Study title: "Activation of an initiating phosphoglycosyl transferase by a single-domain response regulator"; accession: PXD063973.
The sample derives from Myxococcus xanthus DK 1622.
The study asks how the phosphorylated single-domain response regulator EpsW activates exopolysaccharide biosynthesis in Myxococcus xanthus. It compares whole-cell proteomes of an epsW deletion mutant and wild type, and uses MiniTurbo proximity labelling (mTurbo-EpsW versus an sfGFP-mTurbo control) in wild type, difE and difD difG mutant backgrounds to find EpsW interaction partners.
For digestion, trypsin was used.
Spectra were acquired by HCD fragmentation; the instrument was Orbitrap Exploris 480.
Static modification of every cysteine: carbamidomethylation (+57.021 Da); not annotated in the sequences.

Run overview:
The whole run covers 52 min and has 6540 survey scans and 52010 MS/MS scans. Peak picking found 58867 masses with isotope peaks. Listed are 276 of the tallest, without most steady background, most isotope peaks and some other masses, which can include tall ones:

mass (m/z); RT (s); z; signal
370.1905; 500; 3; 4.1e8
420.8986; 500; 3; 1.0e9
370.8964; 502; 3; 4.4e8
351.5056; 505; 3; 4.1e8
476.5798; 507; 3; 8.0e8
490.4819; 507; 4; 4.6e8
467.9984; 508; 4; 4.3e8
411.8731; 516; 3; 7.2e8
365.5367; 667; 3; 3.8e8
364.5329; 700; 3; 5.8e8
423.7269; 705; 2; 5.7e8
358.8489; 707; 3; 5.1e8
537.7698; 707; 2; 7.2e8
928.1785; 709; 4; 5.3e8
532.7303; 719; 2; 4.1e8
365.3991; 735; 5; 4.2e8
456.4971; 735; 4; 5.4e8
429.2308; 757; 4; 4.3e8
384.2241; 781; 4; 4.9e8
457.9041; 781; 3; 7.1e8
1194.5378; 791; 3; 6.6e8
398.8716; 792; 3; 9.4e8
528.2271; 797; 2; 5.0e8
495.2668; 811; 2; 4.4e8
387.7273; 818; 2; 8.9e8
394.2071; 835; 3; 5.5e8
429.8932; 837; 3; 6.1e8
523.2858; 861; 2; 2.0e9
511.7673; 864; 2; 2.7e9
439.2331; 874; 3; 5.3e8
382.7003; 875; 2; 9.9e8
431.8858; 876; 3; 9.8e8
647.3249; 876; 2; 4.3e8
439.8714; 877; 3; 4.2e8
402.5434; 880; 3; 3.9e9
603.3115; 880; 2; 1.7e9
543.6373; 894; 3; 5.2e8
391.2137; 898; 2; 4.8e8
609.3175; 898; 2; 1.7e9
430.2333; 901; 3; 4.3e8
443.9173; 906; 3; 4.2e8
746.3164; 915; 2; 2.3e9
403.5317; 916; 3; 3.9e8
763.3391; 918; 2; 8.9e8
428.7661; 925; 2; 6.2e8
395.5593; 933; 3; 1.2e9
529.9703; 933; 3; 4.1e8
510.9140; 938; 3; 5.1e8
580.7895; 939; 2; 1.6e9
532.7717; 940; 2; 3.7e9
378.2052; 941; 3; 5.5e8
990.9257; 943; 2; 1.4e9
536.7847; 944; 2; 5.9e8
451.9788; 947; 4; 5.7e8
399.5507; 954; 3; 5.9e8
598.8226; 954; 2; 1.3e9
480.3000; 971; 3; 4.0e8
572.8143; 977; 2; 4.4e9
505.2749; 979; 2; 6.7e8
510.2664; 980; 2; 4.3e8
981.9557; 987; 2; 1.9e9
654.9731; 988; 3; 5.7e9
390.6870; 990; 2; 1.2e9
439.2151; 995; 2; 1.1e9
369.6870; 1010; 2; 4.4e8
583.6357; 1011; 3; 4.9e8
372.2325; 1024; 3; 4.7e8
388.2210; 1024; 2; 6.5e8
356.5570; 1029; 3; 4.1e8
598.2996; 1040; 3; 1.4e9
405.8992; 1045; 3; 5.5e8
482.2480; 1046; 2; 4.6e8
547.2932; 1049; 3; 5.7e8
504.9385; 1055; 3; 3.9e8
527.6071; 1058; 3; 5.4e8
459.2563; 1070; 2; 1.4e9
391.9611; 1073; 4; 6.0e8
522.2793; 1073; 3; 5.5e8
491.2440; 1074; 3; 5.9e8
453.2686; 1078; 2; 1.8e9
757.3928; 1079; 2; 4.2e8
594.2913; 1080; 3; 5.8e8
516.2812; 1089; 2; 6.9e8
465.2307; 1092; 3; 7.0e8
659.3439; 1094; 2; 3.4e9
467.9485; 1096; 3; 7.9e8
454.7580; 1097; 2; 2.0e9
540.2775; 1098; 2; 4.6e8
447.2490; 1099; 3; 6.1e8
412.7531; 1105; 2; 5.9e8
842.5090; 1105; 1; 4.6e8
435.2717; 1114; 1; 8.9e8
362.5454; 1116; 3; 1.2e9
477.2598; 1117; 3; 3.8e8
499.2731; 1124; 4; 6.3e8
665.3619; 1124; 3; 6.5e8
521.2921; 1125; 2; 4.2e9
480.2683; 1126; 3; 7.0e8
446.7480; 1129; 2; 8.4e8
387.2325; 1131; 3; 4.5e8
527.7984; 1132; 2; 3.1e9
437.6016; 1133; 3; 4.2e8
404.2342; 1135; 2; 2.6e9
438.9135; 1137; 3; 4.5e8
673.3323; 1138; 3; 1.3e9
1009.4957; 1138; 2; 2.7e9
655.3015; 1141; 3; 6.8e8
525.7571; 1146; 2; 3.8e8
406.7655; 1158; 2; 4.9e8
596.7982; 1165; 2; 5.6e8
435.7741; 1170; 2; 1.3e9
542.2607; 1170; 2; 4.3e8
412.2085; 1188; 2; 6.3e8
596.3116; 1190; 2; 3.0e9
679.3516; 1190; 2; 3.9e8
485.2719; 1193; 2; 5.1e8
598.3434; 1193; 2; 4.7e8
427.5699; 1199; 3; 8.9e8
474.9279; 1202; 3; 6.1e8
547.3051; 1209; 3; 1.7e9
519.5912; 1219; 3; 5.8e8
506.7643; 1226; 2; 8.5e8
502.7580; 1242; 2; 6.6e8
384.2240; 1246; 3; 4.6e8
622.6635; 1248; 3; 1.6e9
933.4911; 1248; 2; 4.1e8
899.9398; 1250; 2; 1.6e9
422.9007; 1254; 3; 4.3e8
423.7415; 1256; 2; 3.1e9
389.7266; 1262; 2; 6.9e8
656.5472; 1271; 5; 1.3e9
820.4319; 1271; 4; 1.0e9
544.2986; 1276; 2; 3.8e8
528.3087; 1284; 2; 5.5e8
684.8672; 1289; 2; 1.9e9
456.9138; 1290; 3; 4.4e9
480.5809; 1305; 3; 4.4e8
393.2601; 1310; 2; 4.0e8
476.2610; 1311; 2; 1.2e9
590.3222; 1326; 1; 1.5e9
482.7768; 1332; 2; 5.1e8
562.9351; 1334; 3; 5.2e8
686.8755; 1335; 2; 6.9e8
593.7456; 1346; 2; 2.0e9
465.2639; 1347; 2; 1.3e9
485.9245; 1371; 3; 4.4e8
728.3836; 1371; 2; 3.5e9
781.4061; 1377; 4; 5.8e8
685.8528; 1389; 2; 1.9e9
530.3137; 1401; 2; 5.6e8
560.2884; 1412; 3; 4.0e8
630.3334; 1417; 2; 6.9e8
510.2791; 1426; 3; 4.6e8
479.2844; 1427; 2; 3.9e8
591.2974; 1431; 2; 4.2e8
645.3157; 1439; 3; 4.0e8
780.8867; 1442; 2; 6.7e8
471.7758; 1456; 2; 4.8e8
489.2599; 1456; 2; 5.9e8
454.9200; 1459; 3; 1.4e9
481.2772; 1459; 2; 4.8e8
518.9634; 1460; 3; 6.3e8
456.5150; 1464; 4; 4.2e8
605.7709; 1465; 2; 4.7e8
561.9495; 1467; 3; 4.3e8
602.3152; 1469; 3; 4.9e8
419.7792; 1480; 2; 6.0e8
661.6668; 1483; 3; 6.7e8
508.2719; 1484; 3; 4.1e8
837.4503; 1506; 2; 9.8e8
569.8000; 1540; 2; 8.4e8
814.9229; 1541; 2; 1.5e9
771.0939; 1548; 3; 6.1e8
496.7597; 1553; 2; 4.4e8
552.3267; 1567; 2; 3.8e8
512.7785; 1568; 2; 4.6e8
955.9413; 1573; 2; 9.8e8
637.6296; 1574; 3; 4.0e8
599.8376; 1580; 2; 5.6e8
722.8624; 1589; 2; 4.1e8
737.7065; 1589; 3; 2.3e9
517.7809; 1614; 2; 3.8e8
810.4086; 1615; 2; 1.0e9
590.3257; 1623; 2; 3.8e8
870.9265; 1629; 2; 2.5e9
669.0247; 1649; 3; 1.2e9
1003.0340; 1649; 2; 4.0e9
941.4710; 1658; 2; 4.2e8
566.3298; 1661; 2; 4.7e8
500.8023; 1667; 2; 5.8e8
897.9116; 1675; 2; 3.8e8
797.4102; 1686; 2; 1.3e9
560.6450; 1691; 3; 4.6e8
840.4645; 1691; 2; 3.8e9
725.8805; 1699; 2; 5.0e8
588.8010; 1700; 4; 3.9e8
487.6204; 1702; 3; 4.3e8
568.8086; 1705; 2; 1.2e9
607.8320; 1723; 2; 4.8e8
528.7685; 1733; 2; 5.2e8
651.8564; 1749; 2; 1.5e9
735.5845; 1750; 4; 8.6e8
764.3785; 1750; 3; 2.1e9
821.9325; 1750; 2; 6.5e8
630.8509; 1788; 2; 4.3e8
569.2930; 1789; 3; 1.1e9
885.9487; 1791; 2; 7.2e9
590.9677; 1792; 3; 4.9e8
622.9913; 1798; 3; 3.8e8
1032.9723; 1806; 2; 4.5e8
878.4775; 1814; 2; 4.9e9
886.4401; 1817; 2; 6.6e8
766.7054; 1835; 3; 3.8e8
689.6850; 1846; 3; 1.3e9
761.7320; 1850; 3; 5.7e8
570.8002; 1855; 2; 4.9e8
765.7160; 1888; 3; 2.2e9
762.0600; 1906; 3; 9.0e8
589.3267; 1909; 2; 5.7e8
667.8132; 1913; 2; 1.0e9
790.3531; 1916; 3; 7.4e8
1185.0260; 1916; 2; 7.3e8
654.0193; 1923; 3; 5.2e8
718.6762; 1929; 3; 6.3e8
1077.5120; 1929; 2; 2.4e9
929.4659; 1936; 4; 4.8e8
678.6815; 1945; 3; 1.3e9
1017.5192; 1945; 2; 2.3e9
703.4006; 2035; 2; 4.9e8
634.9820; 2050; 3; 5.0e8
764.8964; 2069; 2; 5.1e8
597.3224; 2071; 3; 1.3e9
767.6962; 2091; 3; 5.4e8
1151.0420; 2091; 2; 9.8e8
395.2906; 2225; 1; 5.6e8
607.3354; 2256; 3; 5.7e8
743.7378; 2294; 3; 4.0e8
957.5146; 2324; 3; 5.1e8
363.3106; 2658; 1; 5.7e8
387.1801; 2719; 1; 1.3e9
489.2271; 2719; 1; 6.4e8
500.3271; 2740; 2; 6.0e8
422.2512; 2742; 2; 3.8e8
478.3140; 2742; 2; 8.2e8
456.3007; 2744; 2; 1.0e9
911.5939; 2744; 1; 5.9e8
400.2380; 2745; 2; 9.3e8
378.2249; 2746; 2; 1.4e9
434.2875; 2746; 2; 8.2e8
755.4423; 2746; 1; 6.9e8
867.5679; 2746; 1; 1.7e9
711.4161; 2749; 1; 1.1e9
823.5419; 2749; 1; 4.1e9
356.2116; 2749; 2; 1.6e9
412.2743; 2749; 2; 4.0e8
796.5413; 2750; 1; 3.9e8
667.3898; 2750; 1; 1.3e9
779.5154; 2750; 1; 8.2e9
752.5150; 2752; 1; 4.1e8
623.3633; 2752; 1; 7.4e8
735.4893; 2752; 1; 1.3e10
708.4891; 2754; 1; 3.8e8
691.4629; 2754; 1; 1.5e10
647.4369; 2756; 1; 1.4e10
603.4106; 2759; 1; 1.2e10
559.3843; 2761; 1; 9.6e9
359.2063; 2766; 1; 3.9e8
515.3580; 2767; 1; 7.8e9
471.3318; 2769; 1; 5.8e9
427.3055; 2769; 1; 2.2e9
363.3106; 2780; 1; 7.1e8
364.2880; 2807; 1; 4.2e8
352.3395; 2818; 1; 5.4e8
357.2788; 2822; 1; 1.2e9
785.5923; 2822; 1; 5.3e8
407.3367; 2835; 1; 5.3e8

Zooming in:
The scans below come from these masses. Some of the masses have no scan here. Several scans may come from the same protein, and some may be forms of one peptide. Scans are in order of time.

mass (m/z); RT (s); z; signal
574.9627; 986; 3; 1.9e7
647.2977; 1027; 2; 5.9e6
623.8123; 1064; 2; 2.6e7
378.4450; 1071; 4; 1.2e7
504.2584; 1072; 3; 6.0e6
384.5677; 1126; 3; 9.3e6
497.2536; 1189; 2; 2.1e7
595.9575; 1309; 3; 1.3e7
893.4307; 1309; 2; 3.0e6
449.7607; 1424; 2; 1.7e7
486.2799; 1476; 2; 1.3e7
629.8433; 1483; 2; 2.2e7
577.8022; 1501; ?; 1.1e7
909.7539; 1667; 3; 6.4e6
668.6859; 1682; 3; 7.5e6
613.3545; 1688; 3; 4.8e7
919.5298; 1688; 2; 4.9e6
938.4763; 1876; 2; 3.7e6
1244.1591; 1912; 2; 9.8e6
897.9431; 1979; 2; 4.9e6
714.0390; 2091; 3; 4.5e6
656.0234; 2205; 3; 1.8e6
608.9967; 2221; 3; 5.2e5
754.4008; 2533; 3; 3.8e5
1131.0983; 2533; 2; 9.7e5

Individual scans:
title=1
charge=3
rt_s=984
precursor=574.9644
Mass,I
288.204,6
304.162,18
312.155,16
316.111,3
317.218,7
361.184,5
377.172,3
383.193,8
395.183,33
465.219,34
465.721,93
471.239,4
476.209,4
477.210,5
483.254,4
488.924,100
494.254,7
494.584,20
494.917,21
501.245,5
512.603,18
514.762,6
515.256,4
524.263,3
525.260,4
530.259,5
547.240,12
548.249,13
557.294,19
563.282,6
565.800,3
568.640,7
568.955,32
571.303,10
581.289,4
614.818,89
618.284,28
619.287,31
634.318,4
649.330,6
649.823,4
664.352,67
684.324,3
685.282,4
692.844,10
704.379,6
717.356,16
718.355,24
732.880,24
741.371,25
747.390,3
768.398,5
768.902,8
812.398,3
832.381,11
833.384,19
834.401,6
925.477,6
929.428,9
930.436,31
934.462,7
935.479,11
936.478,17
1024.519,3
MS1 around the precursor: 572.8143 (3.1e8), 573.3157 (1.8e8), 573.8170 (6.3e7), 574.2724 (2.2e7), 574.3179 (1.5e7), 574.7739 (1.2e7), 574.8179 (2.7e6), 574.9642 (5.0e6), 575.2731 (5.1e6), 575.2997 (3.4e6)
Assignments: y2 304.162, b3-18 377.172, b3 395.183, y8^2 471.239, y13^3 488.924, b4 494.254, y14^3 512.603, y9^2 514.762, y4 530.259, b5-18 563.282, prec-17^3 568.955, y10^2 571.303, b5 581.289, y11^2 614.818, y12^2 664.352, y13^2 732.880, y14^2 768.398, y14^2 isotope 768.902
Interpretation: WAHVSISPASRPEER at M+1
Probability: 99%
Source protein: Polyketide synthase type I (MXAN_4529, Q1D3S6)

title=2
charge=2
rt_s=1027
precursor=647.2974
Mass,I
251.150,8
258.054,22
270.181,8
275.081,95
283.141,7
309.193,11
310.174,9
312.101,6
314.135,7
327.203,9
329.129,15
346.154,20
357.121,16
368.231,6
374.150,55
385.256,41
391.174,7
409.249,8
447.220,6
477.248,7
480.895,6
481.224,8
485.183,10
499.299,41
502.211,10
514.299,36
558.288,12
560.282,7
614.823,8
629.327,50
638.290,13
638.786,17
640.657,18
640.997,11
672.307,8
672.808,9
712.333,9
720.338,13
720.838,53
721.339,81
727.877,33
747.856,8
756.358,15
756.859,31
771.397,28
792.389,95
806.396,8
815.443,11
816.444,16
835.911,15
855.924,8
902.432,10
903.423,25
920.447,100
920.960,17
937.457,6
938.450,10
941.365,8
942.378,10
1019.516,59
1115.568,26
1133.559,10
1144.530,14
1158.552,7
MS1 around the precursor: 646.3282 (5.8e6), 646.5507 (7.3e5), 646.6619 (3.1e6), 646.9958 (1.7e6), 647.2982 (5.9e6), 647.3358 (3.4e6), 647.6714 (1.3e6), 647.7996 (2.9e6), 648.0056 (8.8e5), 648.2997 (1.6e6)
Assignments: b2-17 258.054, b2 275.081, a3 346.154, b3-17 357.121, y3-17 368.231, b3 374.150, y3 385.256, b4-17 485.183, b4 502.211, y4 514.299, y5 629.327, prec-18^2 638.290, prec-17^2 638.786, y6 792.389, y7-18 902.432, y7-17 903.423, y7 920.447, y8 1019.516, y9 1133.559
Interpretation: CNVQYDEPLR
Probability: 99%
Source protein: Polyketide synthase type I (MXAN_4529, Q1D3S6)

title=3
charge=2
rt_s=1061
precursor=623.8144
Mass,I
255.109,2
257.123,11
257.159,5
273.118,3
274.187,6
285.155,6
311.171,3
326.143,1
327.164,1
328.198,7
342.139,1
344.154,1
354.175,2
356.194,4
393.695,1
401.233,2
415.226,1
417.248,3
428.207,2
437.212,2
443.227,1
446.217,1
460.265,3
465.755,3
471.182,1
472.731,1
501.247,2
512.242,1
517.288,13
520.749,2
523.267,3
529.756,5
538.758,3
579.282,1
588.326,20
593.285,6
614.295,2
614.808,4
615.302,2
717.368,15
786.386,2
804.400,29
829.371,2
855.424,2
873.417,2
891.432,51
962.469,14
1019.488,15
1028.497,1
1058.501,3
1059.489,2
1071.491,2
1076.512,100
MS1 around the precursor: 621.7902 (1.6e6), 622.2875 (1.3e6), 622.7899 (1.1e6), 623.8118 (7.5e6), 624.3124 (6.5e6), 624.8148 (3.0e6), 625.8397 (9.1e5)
Assignments: y2-17 257.159, GGAS internal 273.118, y2 274.187, b4 285.155, a5 328.198, b5 356.194, y7-18^2 393.695, y8-18^2 437.212, b6 443.227, y8^2 446.217, y3 460.265, y9-18^2 472.731, y10-18^2 501.247, b7-18 512.242, y4 517.288, y11-18^2 529.756, y11^2 538.758, y5 588.326, prec-18^2 614.808, prec-17^2 615.302, y6 717.368, y7-18 786.386, y7 804.400, y8-18 873.417, y8 891.432, y9 962.469, y10 1019.488, y11-18 1058.501, y11-17 1059.489, y11 1076.512
Interpretation: AVGGASSEAGWVR
Probability: 99%
Source protein: Polyketide synthase type I (MXAN_4529, Q1D3S6)

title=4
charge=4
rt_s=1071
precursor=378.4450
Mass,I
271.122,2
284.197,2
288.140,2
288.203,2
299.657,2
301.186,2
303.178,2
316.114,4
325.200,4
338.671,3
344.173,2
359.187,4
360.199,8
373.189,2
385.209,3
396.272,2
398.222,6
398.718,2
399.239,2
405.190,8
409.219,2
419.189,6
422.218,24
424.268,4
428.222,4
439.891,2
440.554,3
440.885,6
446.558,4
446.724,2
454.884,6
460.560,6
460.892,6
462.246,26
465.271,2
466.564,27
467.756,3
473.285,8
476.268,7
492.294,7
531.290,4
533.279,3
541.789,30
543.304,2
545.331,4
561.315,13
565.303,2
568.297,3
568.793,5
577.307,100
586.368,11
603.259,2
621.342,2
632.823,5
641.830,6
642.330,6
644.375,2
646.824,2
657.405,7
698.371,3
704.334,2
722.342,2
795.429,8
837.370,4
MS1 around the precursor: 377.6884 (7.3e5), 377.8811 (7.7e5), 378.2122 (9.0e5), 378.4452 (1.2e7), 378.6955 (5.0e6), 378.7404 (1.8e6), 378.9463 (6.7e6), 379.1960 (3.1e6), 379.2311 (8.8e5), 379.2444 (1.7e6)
Assignments: DEA internal 316.114, y2-17 344.173, AMR internal 359.187, y9^3 385.209, y6^2 398.222, y10^3 428.222, y3 462.246, y11^3 466.564, y7-17^2 467.756, y7^2 476.268, y8-17^2 533.279, y8^2 541.789, y4-18 543.304, y4 561.315, y9-18^2 568.297, y9-17^2 568.793, y9^2 577.307, y10-18^2 632.823, y10^2 641.830, y10^2 isotope 642.330, y5 698.371, y6 795.429
Interpretation: IDEAMRPHVTWR
Probability: 99%
Source protein: Polyketide synthase type I (MXAN_4529, Q1D3S6)

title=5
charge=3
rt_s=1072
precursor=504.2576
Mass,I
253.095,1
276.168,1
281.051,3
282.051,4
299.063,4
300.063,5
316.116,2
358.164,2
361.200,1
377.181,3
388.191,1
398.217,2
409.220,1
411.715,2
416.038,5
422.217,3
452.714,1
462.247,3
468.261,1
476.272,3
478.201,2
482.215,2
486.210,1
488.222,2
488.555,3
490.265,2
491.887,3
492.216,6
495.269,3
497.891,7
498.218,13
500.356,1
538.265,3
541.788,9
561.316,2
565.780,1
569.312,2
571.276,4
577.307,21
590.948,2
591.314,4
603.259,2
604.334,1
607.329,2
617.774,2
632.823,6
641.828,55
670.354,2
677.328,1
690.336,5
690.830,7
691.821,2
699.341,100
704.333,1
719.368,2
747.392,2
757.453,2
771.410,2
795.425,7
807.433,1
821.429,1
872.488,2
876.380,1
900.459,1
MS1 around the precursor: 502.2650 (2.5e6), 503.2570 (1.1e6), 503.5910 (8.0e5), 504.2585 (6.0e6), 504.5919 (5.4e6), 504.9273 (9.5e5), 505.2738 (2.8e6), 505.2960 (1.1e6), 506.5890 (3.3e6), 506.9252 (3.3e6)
Same neutral mass as scan 4, in a different charge state and at about the same time. Recurring here: that scan's y3, y4, y6, y6^2, y7^2, y8^2, y9^2 and y10^2.
Assignments: DEA internal 316.116, b3 358.164, y2 361.200, y6^2 398.217, y3 462.247, y7^2 476.272, y8^2 541.788, y4 561.316, y9^2 577.307, y10-18^2 632.823, y10^2 641.828, y11-18^2 690.336, y11-17^2 690.830, y11^2 699.341, y6 795.425
Interpretation: IDEAMRPHVTWR
Probability: 99%
Source protein: Polyketide synthase type I (MXAN_4529, Q1D3S6)

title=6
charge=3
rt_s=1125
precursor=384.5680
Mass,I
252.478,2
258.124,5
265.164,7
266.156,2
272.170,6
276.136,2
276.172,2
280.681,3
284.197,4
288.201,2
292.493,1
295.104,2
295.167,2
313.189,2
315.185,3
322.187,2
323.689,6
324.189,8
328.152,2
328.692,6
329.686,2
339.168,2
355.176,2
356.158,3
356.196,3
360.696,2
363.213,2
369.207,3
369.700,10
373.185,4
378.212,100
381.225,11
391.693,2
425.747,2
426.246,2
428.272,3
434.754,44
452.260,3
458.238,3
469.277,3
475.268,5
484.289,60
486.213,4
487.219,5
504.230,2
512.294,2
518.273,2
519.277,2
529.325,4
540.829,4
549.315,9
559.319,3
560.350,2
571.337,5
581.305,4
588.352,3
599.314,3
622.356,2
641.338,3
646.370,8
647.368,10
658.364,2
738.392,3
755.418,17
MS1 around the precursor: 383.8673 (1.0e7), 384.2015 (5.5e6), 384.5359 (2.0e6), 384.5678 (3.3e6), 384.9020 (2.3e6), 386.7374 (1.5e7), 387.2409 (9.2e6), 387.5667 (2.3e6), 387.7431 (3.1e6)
Assignments: y4^2 265.164, b3 284.197, PET internal 328.152, y5^2 329.686, y6-18^2 369.207, y6-17^2 369.700, y6^2 378.212, y7-18^2 425.747, y7-17^2 426.246, y3 428.272, y7^2 434.754, y8^2 484.289, y4-17 512.294, y4 529.325, y9^2 540.829, PETPR internal 581.305, y5-17 641.338, y5 658.364, y6-17 738.392, y6 755.418
Interpretation: ALVLPETPRR
Probability: 99%
Source protein: Polyketide synthase type I (MXAN_4529, Q1D3S6)
Looks chimeric with: QFPMPPAPHK [z=3] - b2 276.136, b3 373.185, y3 381.225, y4 452.260, b4 504.230, y5 549.315, y6 646.370

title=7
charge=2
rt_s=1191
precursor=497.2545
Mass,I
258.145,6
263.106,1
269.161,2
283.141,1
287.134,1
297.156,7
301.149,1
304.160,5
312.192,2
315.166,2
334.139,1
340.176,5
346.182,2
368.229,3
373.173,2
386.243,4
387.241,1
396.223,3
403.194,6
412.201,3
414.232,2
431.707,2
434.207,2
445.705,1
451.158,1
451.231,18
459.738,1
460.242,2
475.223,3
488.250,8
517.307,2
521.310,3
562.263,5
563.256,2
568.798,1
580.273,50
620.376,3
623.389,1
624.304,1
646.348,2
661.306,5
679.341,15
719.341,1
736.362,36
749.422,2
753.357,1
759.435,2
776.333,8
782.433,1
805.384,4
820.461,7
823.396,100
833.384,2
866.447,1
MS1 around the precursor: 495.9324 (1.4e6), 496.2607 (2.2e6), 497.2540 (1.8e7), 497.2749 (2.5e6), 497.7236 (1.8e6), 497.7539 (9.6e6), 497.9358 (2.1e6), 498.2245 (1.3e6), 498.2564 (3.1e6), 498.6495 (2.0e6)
Assignments: b3 258.145, y2-17 287.134, b4-18 297.156, y2 304.160, b4 315.166, y5^2 340.176, a5 386.243, b5-18 396.223, y7-18^2 403.194, y7^2 412.201, b5 414.232, y3-17 434.207, y3 451.231, y8-18^2 459.738, y8-18^2 isotope 460.242, prec-18^2 488.250, y4-18 562.263, y4 580.273, y5 679.341, y6-17 719.341, y6 736.362, y7-18 805.384, y7 823.396
Interpretation: GLSGVEFER
Probability: 99%
Source protein: Polyketide synthase type I (MXAN_4529, Q1D3S6)
Looks chimeric with: TAAEVFGVAK [z=2] - b4 373.173, y5 521.310, y6 620.376, y7 749.422, y8 820.461

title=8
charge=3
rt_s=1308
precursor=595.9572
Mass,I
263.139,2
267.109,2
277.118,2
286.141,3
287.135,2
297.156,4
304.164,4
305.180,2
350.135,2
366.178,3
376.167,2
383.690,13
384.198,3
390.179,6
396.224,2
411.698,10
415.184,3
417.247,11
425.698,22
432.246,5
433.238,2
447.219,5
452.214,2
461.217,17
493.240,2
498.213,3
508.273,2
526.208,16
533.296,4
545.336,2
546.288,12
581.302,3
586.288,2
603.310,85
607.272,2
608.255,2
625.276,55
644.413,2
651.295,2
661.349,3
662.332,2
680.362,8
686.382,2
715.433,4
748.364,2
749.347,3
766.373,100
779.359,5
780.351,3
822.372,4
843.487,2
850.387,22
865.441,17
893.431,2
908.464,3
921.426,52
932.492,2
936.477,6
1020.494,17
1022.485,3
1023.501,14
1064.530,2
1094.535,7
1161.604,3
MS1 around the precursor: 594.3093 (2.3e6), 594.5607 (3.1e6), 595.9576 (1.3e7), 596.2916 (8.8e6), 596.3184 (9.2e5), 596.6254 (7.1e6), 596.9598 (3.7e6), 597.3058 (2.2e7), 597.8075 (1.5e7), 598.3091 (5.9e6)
Assignments: VY internal 263.139, EH internal 267.109, y2-17 287.135, PGAA internal 297.156, y2 304.164, YGE internal 350.135, VEH internal 366.178, y6^2 383.690, b7^2 390.179, PGAAV internal 396.224, y3 417.247, b8^2 425.698, b9-18^2 452.214, b9^2 461.217, a4 498.213, b4 526.208, y4 546.288, y11^2 581.302, y5-17 586.288, y5 603.310, b5-18 607.272, b5 625.276, y6-18 748.364, y6-17 749.347, y6 766.373, b8 850.387, y7 865.441, prec^2 893.431, b9 921.426, y8 936.477, b10 1020.494, y10 1064.530
Interpretation: CVEHVPGAAVYGELER
Probability: 99%
Source protein: Polyketide synthase type I (MXAN_4529, Q1D3S6)

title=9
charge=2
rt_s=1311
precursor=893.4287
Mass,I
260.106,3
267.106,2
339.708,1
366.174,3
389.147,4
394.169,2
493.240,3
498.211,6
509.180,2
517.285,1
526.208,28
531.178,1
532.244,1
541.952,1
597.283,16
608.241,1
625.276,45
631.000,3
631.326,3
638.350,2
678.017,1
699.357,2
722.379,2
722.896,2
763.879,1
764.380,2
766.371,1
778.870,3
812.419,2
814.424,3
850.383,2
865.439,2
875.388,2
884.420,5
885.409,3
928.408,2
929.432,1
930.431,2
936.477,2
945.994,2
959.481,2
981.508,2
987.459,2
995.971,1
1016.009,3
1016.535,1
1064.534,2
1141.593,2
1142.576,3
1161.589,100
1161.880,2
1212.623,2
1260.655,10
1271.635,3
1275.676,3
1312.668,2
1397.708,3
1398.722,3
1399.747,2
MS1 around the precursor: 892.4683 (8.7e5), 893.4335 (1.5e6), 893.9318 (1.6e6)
The same neutral mass as scan 8, in a different charge state and at about the same time. The peaks in common include scan 8's b4, b5, b8, y6, y7, y8 and y10.
Assignments: b2 260.106, EH internal 267.106, VEH internal 366.174, b3 389.147, a4 498.211, b4 526.208, a5 597.283, b5 625.276, y13^2 699.357, y14^2 763.879, y14^2 isotope 764.380, y6 766.371, b8 850.383, y7 865.439, prec-18^2 884.420, y8 936.477, y10 1064.534, y11 1161.589, y12 1260.655, y13 1397.708, y13 isotope 1398.722
Interpretation: CVEHVPGAAVYGELER
Probability: 99%
Source protein: Polyketide synthase type I (MXAN_4529, Q1D3S6)

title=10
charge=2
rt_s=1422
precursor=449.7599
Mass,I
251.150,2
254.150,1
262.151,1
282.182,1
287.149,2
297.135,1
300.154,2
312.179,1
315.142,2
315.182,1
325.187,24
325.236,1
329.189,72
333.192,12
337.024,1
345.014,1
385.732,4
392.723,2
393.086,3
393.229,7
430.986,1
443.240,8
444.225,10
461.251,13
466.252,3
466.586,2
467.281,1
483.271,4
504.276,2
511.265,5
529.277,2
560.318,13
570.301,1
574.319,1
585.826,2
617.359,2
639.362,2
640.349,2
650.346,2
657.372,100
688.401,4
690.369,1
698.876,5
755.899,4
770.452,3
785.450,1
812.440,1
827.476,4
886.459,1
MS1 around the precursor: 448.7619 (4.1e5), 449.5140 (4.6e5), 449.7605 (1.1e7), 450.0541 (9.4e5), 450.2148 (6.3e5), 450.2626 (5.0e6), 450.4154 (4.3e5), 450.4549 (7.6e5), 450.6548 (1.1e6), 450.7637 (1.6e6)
Assignments: y2-18 315.182, PVQ internal 325.187, y5^2 329.189, y2 333.192, y6^2 385.732, y3-18 443.240, y3-17 444.225, y3 461.251, PVQW internal 511.265, y4 560.318, y5-17 640.349, y5 657.372, y6 770.452, y7 827.476
Interpretation: AGLPVQWK
Probability: 99%
Source protein: Polyketide synthase type I (MXAN_4529, Q1D3S6)

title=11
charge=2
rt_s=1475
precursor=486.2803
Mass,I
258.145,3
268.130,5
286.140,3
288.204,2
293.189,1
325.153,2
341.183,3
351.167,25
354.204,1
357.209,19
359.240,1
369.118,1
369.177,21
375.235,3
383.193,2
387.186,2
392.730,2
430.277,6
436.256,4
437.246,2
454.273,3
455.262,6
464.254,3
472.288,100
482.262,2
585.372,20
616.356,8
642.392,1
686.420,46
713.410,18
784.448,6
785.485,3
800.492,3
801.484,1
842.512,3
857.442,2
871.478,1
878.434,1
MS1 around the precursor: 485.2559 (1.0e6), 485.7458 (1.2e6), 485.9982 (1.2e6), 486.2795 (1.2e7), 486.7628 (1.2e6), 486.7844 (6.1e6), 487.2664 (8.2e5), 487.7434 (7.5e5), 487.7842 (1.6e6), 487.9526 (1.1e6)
Assignments: a3 258.145, b3-18 268.130, b3 286.140, y2 288.204, y5^2 293.189, b4-18 369.177, y3 375.235, b4 387.186, y4-18 454.273, y4-17 455.262, y4 472.288, b5-18 482.262, y5 585.372, y6 686.420, y7 785.485, y8 842.512
Interpretation: EGVTLPSLR
Probability: 99%
Source protein: Polyketide synthase type I (MXAN_4529, Q1D3S6)

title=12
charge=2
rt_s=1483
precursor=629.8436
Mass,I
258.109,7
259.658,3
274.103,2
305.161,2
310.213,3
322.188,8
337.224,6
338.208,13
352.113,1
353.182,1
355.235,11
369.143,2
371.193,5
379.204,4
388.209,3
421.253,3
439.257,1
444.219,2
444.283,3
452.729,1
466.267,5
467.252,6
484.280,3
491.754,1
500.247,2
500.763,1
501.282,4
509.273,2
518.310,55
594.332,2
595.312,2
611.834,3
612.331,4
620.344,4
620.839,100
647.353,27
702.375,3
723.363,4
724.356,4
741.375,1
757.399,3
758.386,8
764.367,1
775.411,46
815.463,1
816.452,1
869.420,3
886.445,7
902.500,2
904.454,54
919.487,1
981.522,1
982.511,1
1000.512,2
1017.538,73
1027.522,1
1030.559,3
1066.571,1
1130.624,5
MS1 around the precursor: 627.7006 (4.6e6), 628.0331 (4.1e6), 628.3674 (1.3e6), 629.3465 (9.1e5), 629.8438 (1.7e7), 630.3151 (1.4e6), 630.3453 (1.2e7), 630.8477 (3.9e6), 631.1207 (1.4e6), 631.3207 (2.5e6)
Assignments: EQ internal 258.109, y2-17 305.161, y2 322.188, b3-18 337.224, b3-17 338.208, LEQ-18 internal 353.182, b3 355.235, LEQ internal 371.193, y6-18^2 379.204, y6^2 388.209, y3 421.253, y7-17^2 444.219, y7^2 452.729, b4-18 466.267, b4-17 467.252, b4 484.280, y8-17^2 500.763, y4-17 501.282, y8^2 509.273, y4 518.310, b5-18 594.332, b5-17 595.312, b5 612.331, prec-18^2 620.839, y5 647.353, b6-18 723.363, b6-17 724.356, b6 741.375, y6-18 757.399, y6-17 758.386, y6 775.411, y7-18 886.445, y7 904.454, b8-18 919.487, y8-17 1000.512, y8 1017.538, y9 1130.624
Interpretation: QLLEQEPVFR
Probability: 99%
Source protein: Polyketide synthase type I (MXAN_4529, Q1D3S6)

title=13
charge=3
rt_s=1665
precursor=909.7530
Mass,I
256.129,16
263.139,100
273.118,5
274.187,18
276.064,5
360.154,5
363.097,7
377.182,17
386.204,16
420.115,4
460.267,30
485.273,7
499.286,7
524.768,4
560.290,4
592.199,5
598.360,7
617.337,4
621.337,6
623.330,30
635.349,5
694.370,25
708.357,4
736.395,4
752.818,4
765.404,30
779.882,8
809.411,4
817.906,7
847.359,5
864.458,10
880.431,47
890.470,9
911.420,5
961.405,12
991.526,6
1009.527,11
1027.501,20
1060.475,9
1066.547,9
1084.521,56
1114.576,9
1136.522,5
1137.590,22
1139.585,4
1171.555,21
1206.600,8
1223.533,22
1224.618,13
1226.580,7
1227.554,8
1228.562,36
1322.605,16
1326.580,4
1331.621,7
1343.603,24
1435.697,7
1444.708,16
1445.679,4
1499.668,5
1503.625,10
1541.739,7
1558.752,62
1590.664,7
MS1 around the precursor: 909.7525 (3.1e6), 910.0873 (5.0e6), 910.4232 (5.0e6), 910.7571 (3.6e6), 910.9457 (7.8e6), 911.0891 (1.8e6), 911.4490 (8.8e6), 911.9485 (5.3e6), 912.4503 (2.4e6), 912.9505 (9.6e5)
Assignments: b3-18 256.129, y2 274.187, CD internal 276.064, SCD internal 363.097, SCDG internal 420.115, y3 460.267, b11-18^2 524.768, b12-18^2 560.290, b6 621.337, y4 623.330, PIHSTV internal 635.349, y5 694.370, b7 708.357, y6 765.404, b8 809.411, y7 880.431, b9-18 890.470, b10-18 991.526, b10 1009.527, y8 1027.501, b11 1066.547, y9 1084.521, b12 1137.590, y10 1171.555, b13-18 1206.600, b13 1224.618, b24^2 1227.554, y11 1228.562, y12-17 1326.580, y12 1343.603, b15 1499.668, y13 1503.625, y14 1590.664
Interpretation: SSVPIHSTVTGASCDGSGFDAAYWVR
Probability: 99%
Source protein: Polyketide synthase type I (MXAN_4529, Q1D3S6)

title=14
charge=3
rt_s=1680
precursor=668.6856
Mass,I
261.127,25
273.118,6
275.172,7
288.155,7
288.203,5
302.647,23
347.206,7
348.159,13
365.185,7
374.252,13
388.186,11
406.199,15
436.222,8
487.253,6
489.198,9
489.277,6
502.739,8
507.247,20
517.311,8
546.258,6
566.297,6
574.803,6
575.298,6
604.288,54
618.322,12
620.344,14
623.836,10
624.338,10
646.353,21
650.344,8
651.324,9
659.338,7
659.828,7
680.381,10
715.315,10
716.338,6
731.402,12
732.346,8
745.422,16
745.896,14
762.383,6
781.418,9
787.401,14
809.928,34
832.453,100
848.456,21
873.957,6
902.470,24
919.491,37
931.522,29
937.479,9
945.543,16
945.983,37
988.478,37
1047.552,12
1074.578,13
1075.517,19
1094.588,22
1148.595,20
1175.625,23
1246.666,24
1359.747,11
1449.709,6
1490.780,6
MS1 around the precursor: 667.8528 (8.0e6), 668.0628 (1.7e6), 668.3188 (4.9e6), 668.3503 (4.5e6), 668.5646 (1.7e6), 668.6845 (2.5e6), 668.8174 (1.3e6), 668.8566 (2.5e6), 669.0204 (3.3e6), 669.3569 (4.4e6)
Assignments: SGQ internal 273.118, y3 374.252, y4 489.277, y5 618.322, y11^2 623.836, y11^2 isotope 624.338, y12^2 680.381, y6 731.402, y13^2 745.896, y14^2 781.418, y15^2 809.928, y7 832.453, y16^2 873.957, y17^2 902.470, y18-17^2 937.479, y8 945.543, y18^2 945.983, y9 1074.578, y10 1175.625, y11 1246.666, y12 1359.747, y13 1490.780
Interpretation: ISGQGAMLATELTLEDARK
Probability: 99%
Source protein: Polyketide synthase type I (MXAN_4529, Q1D3S6)
Looks chimeric with: SVTQADILAAMSK [z=2] - b3 288.155, y3 365.185, y4 436.222, b5 487.253, y6 620.344, y8 848.456, y9 919.491, y10 1047.552, y11 1148.595

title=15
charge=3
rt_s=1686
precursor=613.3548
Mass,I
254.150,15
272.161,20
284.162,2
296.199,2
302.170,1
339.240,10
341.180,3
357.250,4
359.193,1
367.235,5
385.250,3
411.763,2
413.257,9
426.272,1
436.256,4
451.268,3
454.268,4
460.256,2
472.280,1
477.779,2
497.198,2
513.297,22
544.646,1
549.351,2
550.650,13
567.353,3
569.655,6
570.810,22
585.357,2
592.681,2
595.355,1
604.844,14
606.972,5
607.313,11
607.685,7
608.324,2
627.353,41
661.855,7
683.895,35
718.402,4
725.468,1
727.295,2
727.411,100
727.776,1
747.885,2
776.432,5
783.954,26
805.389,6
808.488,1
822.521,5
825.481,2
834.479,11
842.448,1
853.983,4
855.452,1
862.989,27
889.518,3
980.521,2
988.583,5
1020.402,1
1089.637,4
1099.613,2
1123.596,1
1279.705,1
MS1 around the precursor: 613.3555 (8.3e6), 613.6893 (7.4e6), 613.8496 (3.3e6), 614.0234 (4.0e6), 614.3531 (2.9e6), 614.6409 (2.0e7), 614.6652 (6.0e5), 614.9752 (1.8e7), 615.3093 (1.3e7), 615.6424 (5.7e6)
Assignments: b3-18 254.150, b3 272.161, TLS-18 internal 284.162, TLS internal 302.170, a4 357.250, GTLS internal 359.193, b4-18 367.235, b4 385.250, y8^2 413.257, b5-18 454.268, b5 472.280, y9^2 477.779, y10^2 513.297, b6-18 567.353, y11^2 570.810, b6 585.357, y6-17 595.355, prec-17^3 607.685, y12^2 627.353, y13^2 683.895, y14-18^2 718.402, y14^2 727.411, y15^2 783.954, y8-17 808.488, y16^2 834.479, y17-18^2 853.983, y17^2 862.989, y11-17 1123.596
Interpretation: LGTLSLLDAEGRPVAVAR
Probability: 99%
Source protein: Polyketide synthase type I (MXAN_4529, Q1D3S6)
Looks chimeric with: HTVLPLDYLR [z=2] - b4 451.268, b7 776.432, y7 889.518, y8 988.583, y9 1089.637

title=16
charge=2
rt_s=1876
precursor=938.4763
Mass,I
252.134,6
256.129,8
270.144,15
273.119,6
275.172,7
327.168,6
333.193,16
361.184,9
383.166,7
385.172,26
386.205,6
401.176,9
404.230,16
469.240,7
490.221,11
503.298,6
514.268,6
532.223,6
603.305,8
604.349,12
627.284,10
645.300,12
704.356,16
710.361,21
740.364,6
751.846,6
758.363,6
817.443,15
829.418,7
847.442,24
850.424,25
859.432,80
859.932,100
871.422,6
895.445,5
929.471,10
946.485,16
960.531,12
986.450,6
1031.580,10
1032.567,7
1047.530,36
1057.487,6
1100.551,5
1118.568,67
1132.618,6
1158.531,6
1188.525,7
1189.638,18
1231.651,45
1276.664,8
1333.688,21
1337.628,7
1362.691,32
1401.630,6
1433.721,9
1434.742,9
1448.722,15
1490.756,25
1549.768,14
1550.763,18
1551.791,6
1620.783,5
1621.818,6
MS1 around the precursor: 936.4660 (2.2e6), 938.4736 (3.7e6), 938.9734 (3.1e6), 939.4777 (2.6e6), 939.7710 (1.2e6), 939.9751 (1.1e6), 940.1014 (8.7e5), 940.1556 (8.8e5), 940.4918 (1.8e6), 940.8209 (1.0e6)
Relative to scan 14, the neutral mass is about 128.10 Da lighter. Shifted by that mass: that scan's y4 to 361.184 (y3 here), y5 to 490.221 (y4 here), y6 to 603.305 (y5 here), y7 to 704.356 (y6 here), y8 to 817.443 (y7 here).
Assignments: SGQ internal 273.119, y3 361.184, b4 386.205, y4 490.221, b6 514.268, y5 603.305, b7-18 627.284, b7 645.300, y6 704.356, b8-18 740.364, y7 817.443, b9 829.418, prec-18^2 929.471, y8 946.485, y9 1047.530, y10-18 1100.551, y10 1118.568, y11 1231.651, y12 1362.691, y13 1433.721, y14 1490.756
Interpretation: ISGQGAMLATELTLEDAR
Probability: 99%
Source protein: Polyketide synthase type I (MXAN_4529, Q1D3S6)

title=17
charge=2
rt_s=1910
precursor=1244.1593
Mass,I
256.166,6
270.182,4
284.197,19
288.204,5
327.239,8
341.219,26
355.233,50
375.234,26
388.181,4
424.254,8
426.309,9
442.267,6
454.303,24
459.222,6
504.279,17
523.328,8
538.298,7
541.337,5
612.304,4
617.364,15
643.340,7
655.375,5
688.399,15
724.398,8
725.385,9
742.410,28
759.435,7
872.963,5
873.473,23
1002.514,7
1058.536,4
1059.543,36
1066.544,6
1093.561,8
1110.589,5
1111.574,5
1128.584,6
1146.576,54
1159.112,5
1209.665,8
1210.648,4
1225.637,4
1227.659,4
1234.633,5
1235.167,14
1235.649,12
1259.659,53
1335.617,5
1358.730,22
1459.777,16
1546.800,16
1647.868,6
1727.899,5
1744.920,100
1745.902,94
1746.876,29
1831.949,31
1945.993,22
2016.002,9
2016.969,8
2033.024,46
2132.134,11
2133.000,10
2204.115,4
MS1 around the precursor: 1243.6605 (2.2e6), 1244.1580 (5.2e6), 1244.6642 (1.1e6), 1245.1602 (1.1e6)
Assignments: AIA internal 256.166, b3 284.197, y2 288.204, a4 327.239, b4 355.233, y3 375.234, VSNS internal 388.181, a5 426.309, b5 454.303, y4 504.279, b6-18 523.328, b6 541.337, y5 617.364, b7 655.375, y6 688.399, b8-18 724.398, b8-17 725.385, b8 742.410, y7 759.435, y17^2 872.963, y8 873.473, y9 1002.514, y10 1059.543, y21^2 1066.544, y22-17^2 1093.561, b12-18 1110.589, b12-17 1111.574, b12 1128.584, y11 1146.576, b13-18 1209.665, b13-17 1210.648, b13 1227.659, prec-18^2 1234.633, prec-17^2 1235.167, y12 1259.659, y13 1358.730, y14 1459.777, y15 1546.800, y16 1647.868, b18 1727.899, y17 1744.920, y18 1831.949, y19 1945.993, y20-17 2016.002, y20 2033.024
Interpretation: VAIAVSNSPTSTVLSGENAALESIR at M+1
Probability: 99%
Source protein: Polyketide synthase type I (MXAN_4529, Q1D3S6)

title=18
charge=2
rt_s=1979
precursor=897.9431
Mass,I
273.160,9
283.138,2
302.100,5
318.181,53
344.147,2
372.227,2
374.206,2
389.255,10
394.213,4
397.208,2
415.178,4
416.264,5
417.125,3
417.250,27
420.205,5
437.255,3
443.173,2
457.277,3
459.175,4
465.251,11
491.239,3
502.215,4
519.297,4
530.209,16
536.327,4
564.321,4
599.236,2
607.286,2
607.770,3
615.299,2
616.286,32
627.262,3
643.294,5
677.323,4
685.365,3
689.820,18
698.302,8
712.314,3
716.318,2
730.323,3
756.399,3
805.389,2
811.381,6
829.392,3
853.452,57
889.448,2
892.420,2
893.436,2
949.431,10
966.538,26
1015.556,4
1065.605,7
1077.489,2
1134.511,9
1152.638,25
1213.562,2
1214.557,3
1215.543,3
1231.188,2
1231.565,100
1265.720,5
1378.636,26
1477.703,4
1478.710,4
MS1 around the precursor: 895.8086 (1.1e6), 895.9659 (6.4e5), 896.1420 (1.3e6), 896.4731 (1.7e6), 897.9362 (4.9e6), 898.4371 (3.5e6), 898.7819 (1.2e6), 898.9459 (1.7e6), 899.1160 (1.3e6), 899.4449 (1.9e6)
Assignments: PGQ internal 283.138, b3 318.181, a4 389.255, FVF internal 394.213, b4 417.250, y4 420.205, y5 491.239, a5 536.327, b5 564.321, y12-18^2 607.286, y12-17^2 607.770, y12^2 616.286, y6 677.323, y13^2 689.820, y9 949.431, y10 1077.489, y11 1134.511, y12-18 1213.562, y12 1231.565, y13 1378.636, y14 1477.703, y14 isotope 1478.710
Interpretation: AVFVFPGQGSQWAGMGR
Probability: 99%
Source protein: Polyketide synthase type I (MXAN_4529, Q1D3S6)
Looks chimeric with: DIDDAISVLPAGPDGALR [z=2] - b3 344.147, y4 416.264, b4 459.175, b5 530.209, b6 643.294, y7 685.365, b7 730.323, y8 756.399, b8 829.392, y9 853.452, y10 966.538, y11 1065.605, y12 1152.638, y13 1265.720

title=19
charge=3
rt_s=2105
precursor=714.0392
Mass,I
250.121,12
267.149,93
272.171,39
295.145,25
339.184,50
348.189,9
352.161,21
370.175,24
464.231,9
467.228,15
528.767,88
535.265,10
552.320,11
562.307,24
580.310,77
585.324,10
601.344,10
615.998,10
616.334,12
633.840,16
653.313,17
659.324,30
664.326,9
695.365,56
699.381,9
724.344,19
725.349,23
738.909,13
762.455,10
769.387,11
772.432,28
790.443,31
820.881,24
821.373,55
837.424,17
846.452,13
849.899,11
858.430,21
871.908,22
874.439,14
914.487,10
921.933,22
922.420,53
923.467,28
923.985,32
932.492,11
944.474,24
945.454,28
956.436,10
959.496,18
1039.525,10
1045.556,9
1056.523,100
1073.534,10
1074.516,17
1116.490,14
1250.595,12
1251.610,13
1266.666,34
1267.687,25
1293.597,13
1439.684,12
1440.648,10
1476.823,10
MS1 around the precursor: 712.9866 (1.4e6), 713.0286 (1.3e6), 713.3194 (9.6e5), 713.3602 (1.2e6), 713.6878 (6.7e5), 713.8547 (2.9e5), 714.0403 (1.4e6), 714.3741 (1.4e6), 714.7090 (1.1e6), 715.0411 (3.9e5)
Assignments: a2 267.149, b2 295.145, y5^2 348.189, PGGGT internal 370.175, PGGGTP internal 467.228, y8^2 528.767, y17^3 615.998, y17^3 isotope 616.334, y10^2 633.840, y5 695.365, y12^2 738.909, y15^2 846.452, y6 858.430, b9 874.439, y17-18^2 914.487, y8 1056.523, y10 1266.666, y12 1476.823
Interpretation: FFPGGGTPLPLPTYPWQHK
Probability: 90%
Source protein: Polyketide synthase type I (MXAN_4529, Q1D3S6)

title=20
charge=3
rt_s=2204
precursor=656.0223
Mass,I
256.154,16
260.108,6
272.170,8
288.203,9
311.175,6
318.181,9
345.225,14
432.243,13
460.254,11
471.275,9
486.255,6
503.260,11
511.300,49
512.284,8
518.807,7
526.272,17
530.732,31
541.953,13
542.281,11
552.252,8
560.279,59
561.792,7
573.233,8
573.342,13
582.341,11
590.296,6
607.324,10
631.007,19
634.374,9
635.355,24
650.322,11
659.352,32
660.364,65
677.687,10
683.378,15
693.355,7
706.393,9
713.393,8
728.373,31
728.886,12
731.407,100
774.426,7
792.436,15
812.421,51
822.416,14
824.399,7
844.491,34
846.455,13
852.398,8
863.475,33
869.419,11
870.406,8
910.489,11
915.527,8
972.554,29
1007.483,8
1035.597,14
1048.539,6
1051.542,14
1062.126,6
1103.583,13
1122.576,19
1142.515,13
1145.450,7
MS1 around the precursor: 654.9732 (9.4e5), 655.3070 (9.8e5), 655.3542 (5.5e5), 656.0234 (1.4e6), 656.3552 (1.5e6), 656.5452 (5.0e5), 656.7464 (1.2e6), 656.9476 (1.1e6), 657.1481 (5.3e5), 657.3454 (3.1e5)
Assignments: AMG internal 260.108, y3 345.225, b9^2 432.243, y4 460.254, b11^2 526.272, b12^2 561.792, y5 573.342, b6 634.374, y6 660.364, y7-18 713.393, y7 731.407, b8-18 774.426, b8 792.436, y8 844.491, b9-17 846.455, b9 863.475, y9 915.527, y10 972.554, b11 1051.542, y11 1103.583, b12 1122.576
Interpretation: GHVQVLSAAMGALASIDAVR
Probability: 99%
Source protein: Polyketide synthase type I (MXAN_4529, Q1D3S6)
Looks chimeric with: NAHSATTWSGQYVGGAEAR [z=3] - y5 503.260, y6 560.279, y7 659.352, y8 822.416

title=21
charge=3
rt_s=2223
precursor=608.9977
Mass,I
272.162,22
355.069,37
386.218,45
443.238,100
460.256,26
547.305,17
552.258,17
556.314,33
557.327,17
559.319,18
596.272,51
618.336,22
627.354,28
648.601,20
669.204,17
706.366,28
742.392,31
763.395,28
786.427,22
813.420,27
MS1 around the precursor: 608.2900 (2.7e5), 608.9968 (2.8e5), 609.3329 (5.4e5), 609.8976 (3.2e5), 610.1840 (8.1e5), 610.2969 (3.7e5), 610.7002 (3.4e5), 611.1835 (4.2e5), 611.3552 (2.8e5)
Assignments: b3 272.162, y4 386.218, y5 443.238, y6 556.314, y7 627.354, y8 742.392, y9 813.420
Interpretation: SALVELGLSAAADALGPGGR
Probability: 90%
Source protein: Polyketide synthase type I (MXAN_4529, Q1D3S6)

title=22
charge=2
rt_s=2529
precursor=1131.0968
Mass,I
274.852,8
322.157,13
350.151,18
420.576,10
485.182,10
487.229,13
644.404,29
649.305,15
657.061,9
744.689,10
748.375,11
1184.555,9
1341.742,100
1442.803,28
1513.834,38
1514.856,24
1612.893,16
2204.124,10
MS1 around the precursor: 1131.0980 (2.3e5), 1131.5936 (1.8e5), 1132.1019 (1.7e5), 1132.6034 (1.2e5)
Assignments: a2 322.157, b2 350.151, y6 644.404, b5 649.305, b6 748.375, y13 1341.742, y14 1442.803, y15 1513.834, y16 1612.893
Interpretation: YWLDAVATPVAAMVEPVTSLK
Probability: 90%
Source protein: Polyketide synthase type I (MXAN_4529, Q1D3S6)

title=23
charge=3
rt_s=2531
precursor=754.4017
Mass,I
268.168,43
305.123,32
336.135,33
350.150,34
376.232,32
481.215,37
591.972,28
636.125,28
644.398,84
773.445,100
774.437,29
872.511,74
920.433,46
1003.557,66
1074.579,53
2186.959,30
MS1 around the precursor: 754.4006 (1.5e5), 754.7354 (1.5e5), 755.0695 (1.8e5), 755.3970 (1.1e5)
Assignments: PVA internal 268.168, b2 350.150, y6 644.398, y7 773.445, y8 872.511, y9 1003.557, y10 1074.579
Interpretation: YWLDAVATPVAAMVEPVTSLK
Probability: 90%
Source protein: Polyketide synthase type I (MXAN_4529, Q1D3S6)

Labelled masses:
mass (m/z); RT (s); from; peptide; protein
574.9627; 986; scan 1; WAHVSISPASRPEER at M+1; Polyketide synthase type I (Q1D3S6)
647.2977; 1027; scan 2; CNVQYDEPLR; Polyketide synthase type I (Q1D3S6)
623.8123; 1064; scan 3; AVGGASSEAGWVR; Polyketide synthase type I (Q1D3S6)
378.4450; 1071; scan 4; IDEAMRPHVTWR; Polyketide synthase type I (Q1D3S6)
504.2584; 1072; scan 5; IDEAMRPHVTWR; Polyketide synthase type I (Q1D3S6)
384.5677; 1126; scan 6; ALVLPETPRR; Polyketide synthase type I (Q1D3S6)
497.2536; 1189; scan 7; GLSGVEFER; Polyketide synthase type I (Q1D3S6)
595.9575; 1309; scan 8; CVEHVPGAAVYGELER; Polyketide synthase type I (Q1D3S6)
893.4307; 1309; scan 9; CVEHVPGAAVYGELER; Polyketide synthase type I (Q1D3S6)
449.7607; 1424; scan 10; AGLPVQWK; Polyketide synthase type I (Q1D3S6)
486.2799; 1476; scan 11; EGVTLPSLR; Polyketide synthase type I (Q1D3S6)
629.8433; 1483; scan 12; QLLEQEPVFR; Polyketide synthase type I (Q1D3S6)
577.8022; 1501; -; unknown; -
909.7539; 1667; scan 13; SSVPIHSTVTGASCDGSGFDAAYWVR; Polyketide synthase type I (Q1D3S6)
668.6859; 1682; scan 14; ISGQGAMLATELTLEDARK; Polyketide synthase type I (Q1D3S6)
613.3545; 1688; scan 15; LGTLSLLDAEGRPVAVAR; Polyketide synthase type I (Q1D3S6)
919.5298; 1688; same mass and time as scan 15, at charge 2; LGTLSLLDAEGRPVAVAR; Polyketide synthase type I (Q1D3S6)
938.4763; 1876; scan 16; ISGQGAMLATELTLEDAR; Polyketide synthase type I (Q1D3S6)
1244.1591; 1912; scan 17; VAIAVSNSPTSTVLSGENAALESIR at M+1; Polyketide synthase type I (Q1D3S6)
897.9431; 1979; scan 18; AVFVFPGQGSQWAGMGR; Polyketide synthase type I (Q1D3S6)
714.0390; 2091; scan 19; FFPGGGTPLPLPTYPWQHK; Polyketide synthase type I (Q1D3S6)
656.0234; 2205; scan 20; GHVQVLSAAMGALASIDAVR; Polyketide synthase type I (Q1D3S6)
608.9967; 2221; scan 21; SALVELGLSAAADALGPGGR; Polyketide synthase type I (Q1D3S6)
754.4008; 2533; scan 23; YWLDAVATPVAAMVEPVTSLK; Polyketide synthase type I (Q1D3S6)
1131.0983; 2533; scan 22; YWLDAVATPVAAMVEPVTSLK; Polyketide synthase type I (Q1D3S6)

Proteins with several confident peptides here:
- Scans 1, 2, 3, 4, 5, 6, 7, 8, 9, 10, 11, 12, 13, 14, 15, 16, 17, 18, 19, 20, 21, 22 and 23: 20 peptides of Polyketide synthase type I (MXAN_4529, Q1D3S6). These scans cover residues 561-587, 593-604, 685-703, 712-736, 779-804, 850-858, 877-884, 886-904, 906-926, 967-1005, 1027-1039, 1043-1062, 1065-1090 and 1166-1198 of its 1862 residues.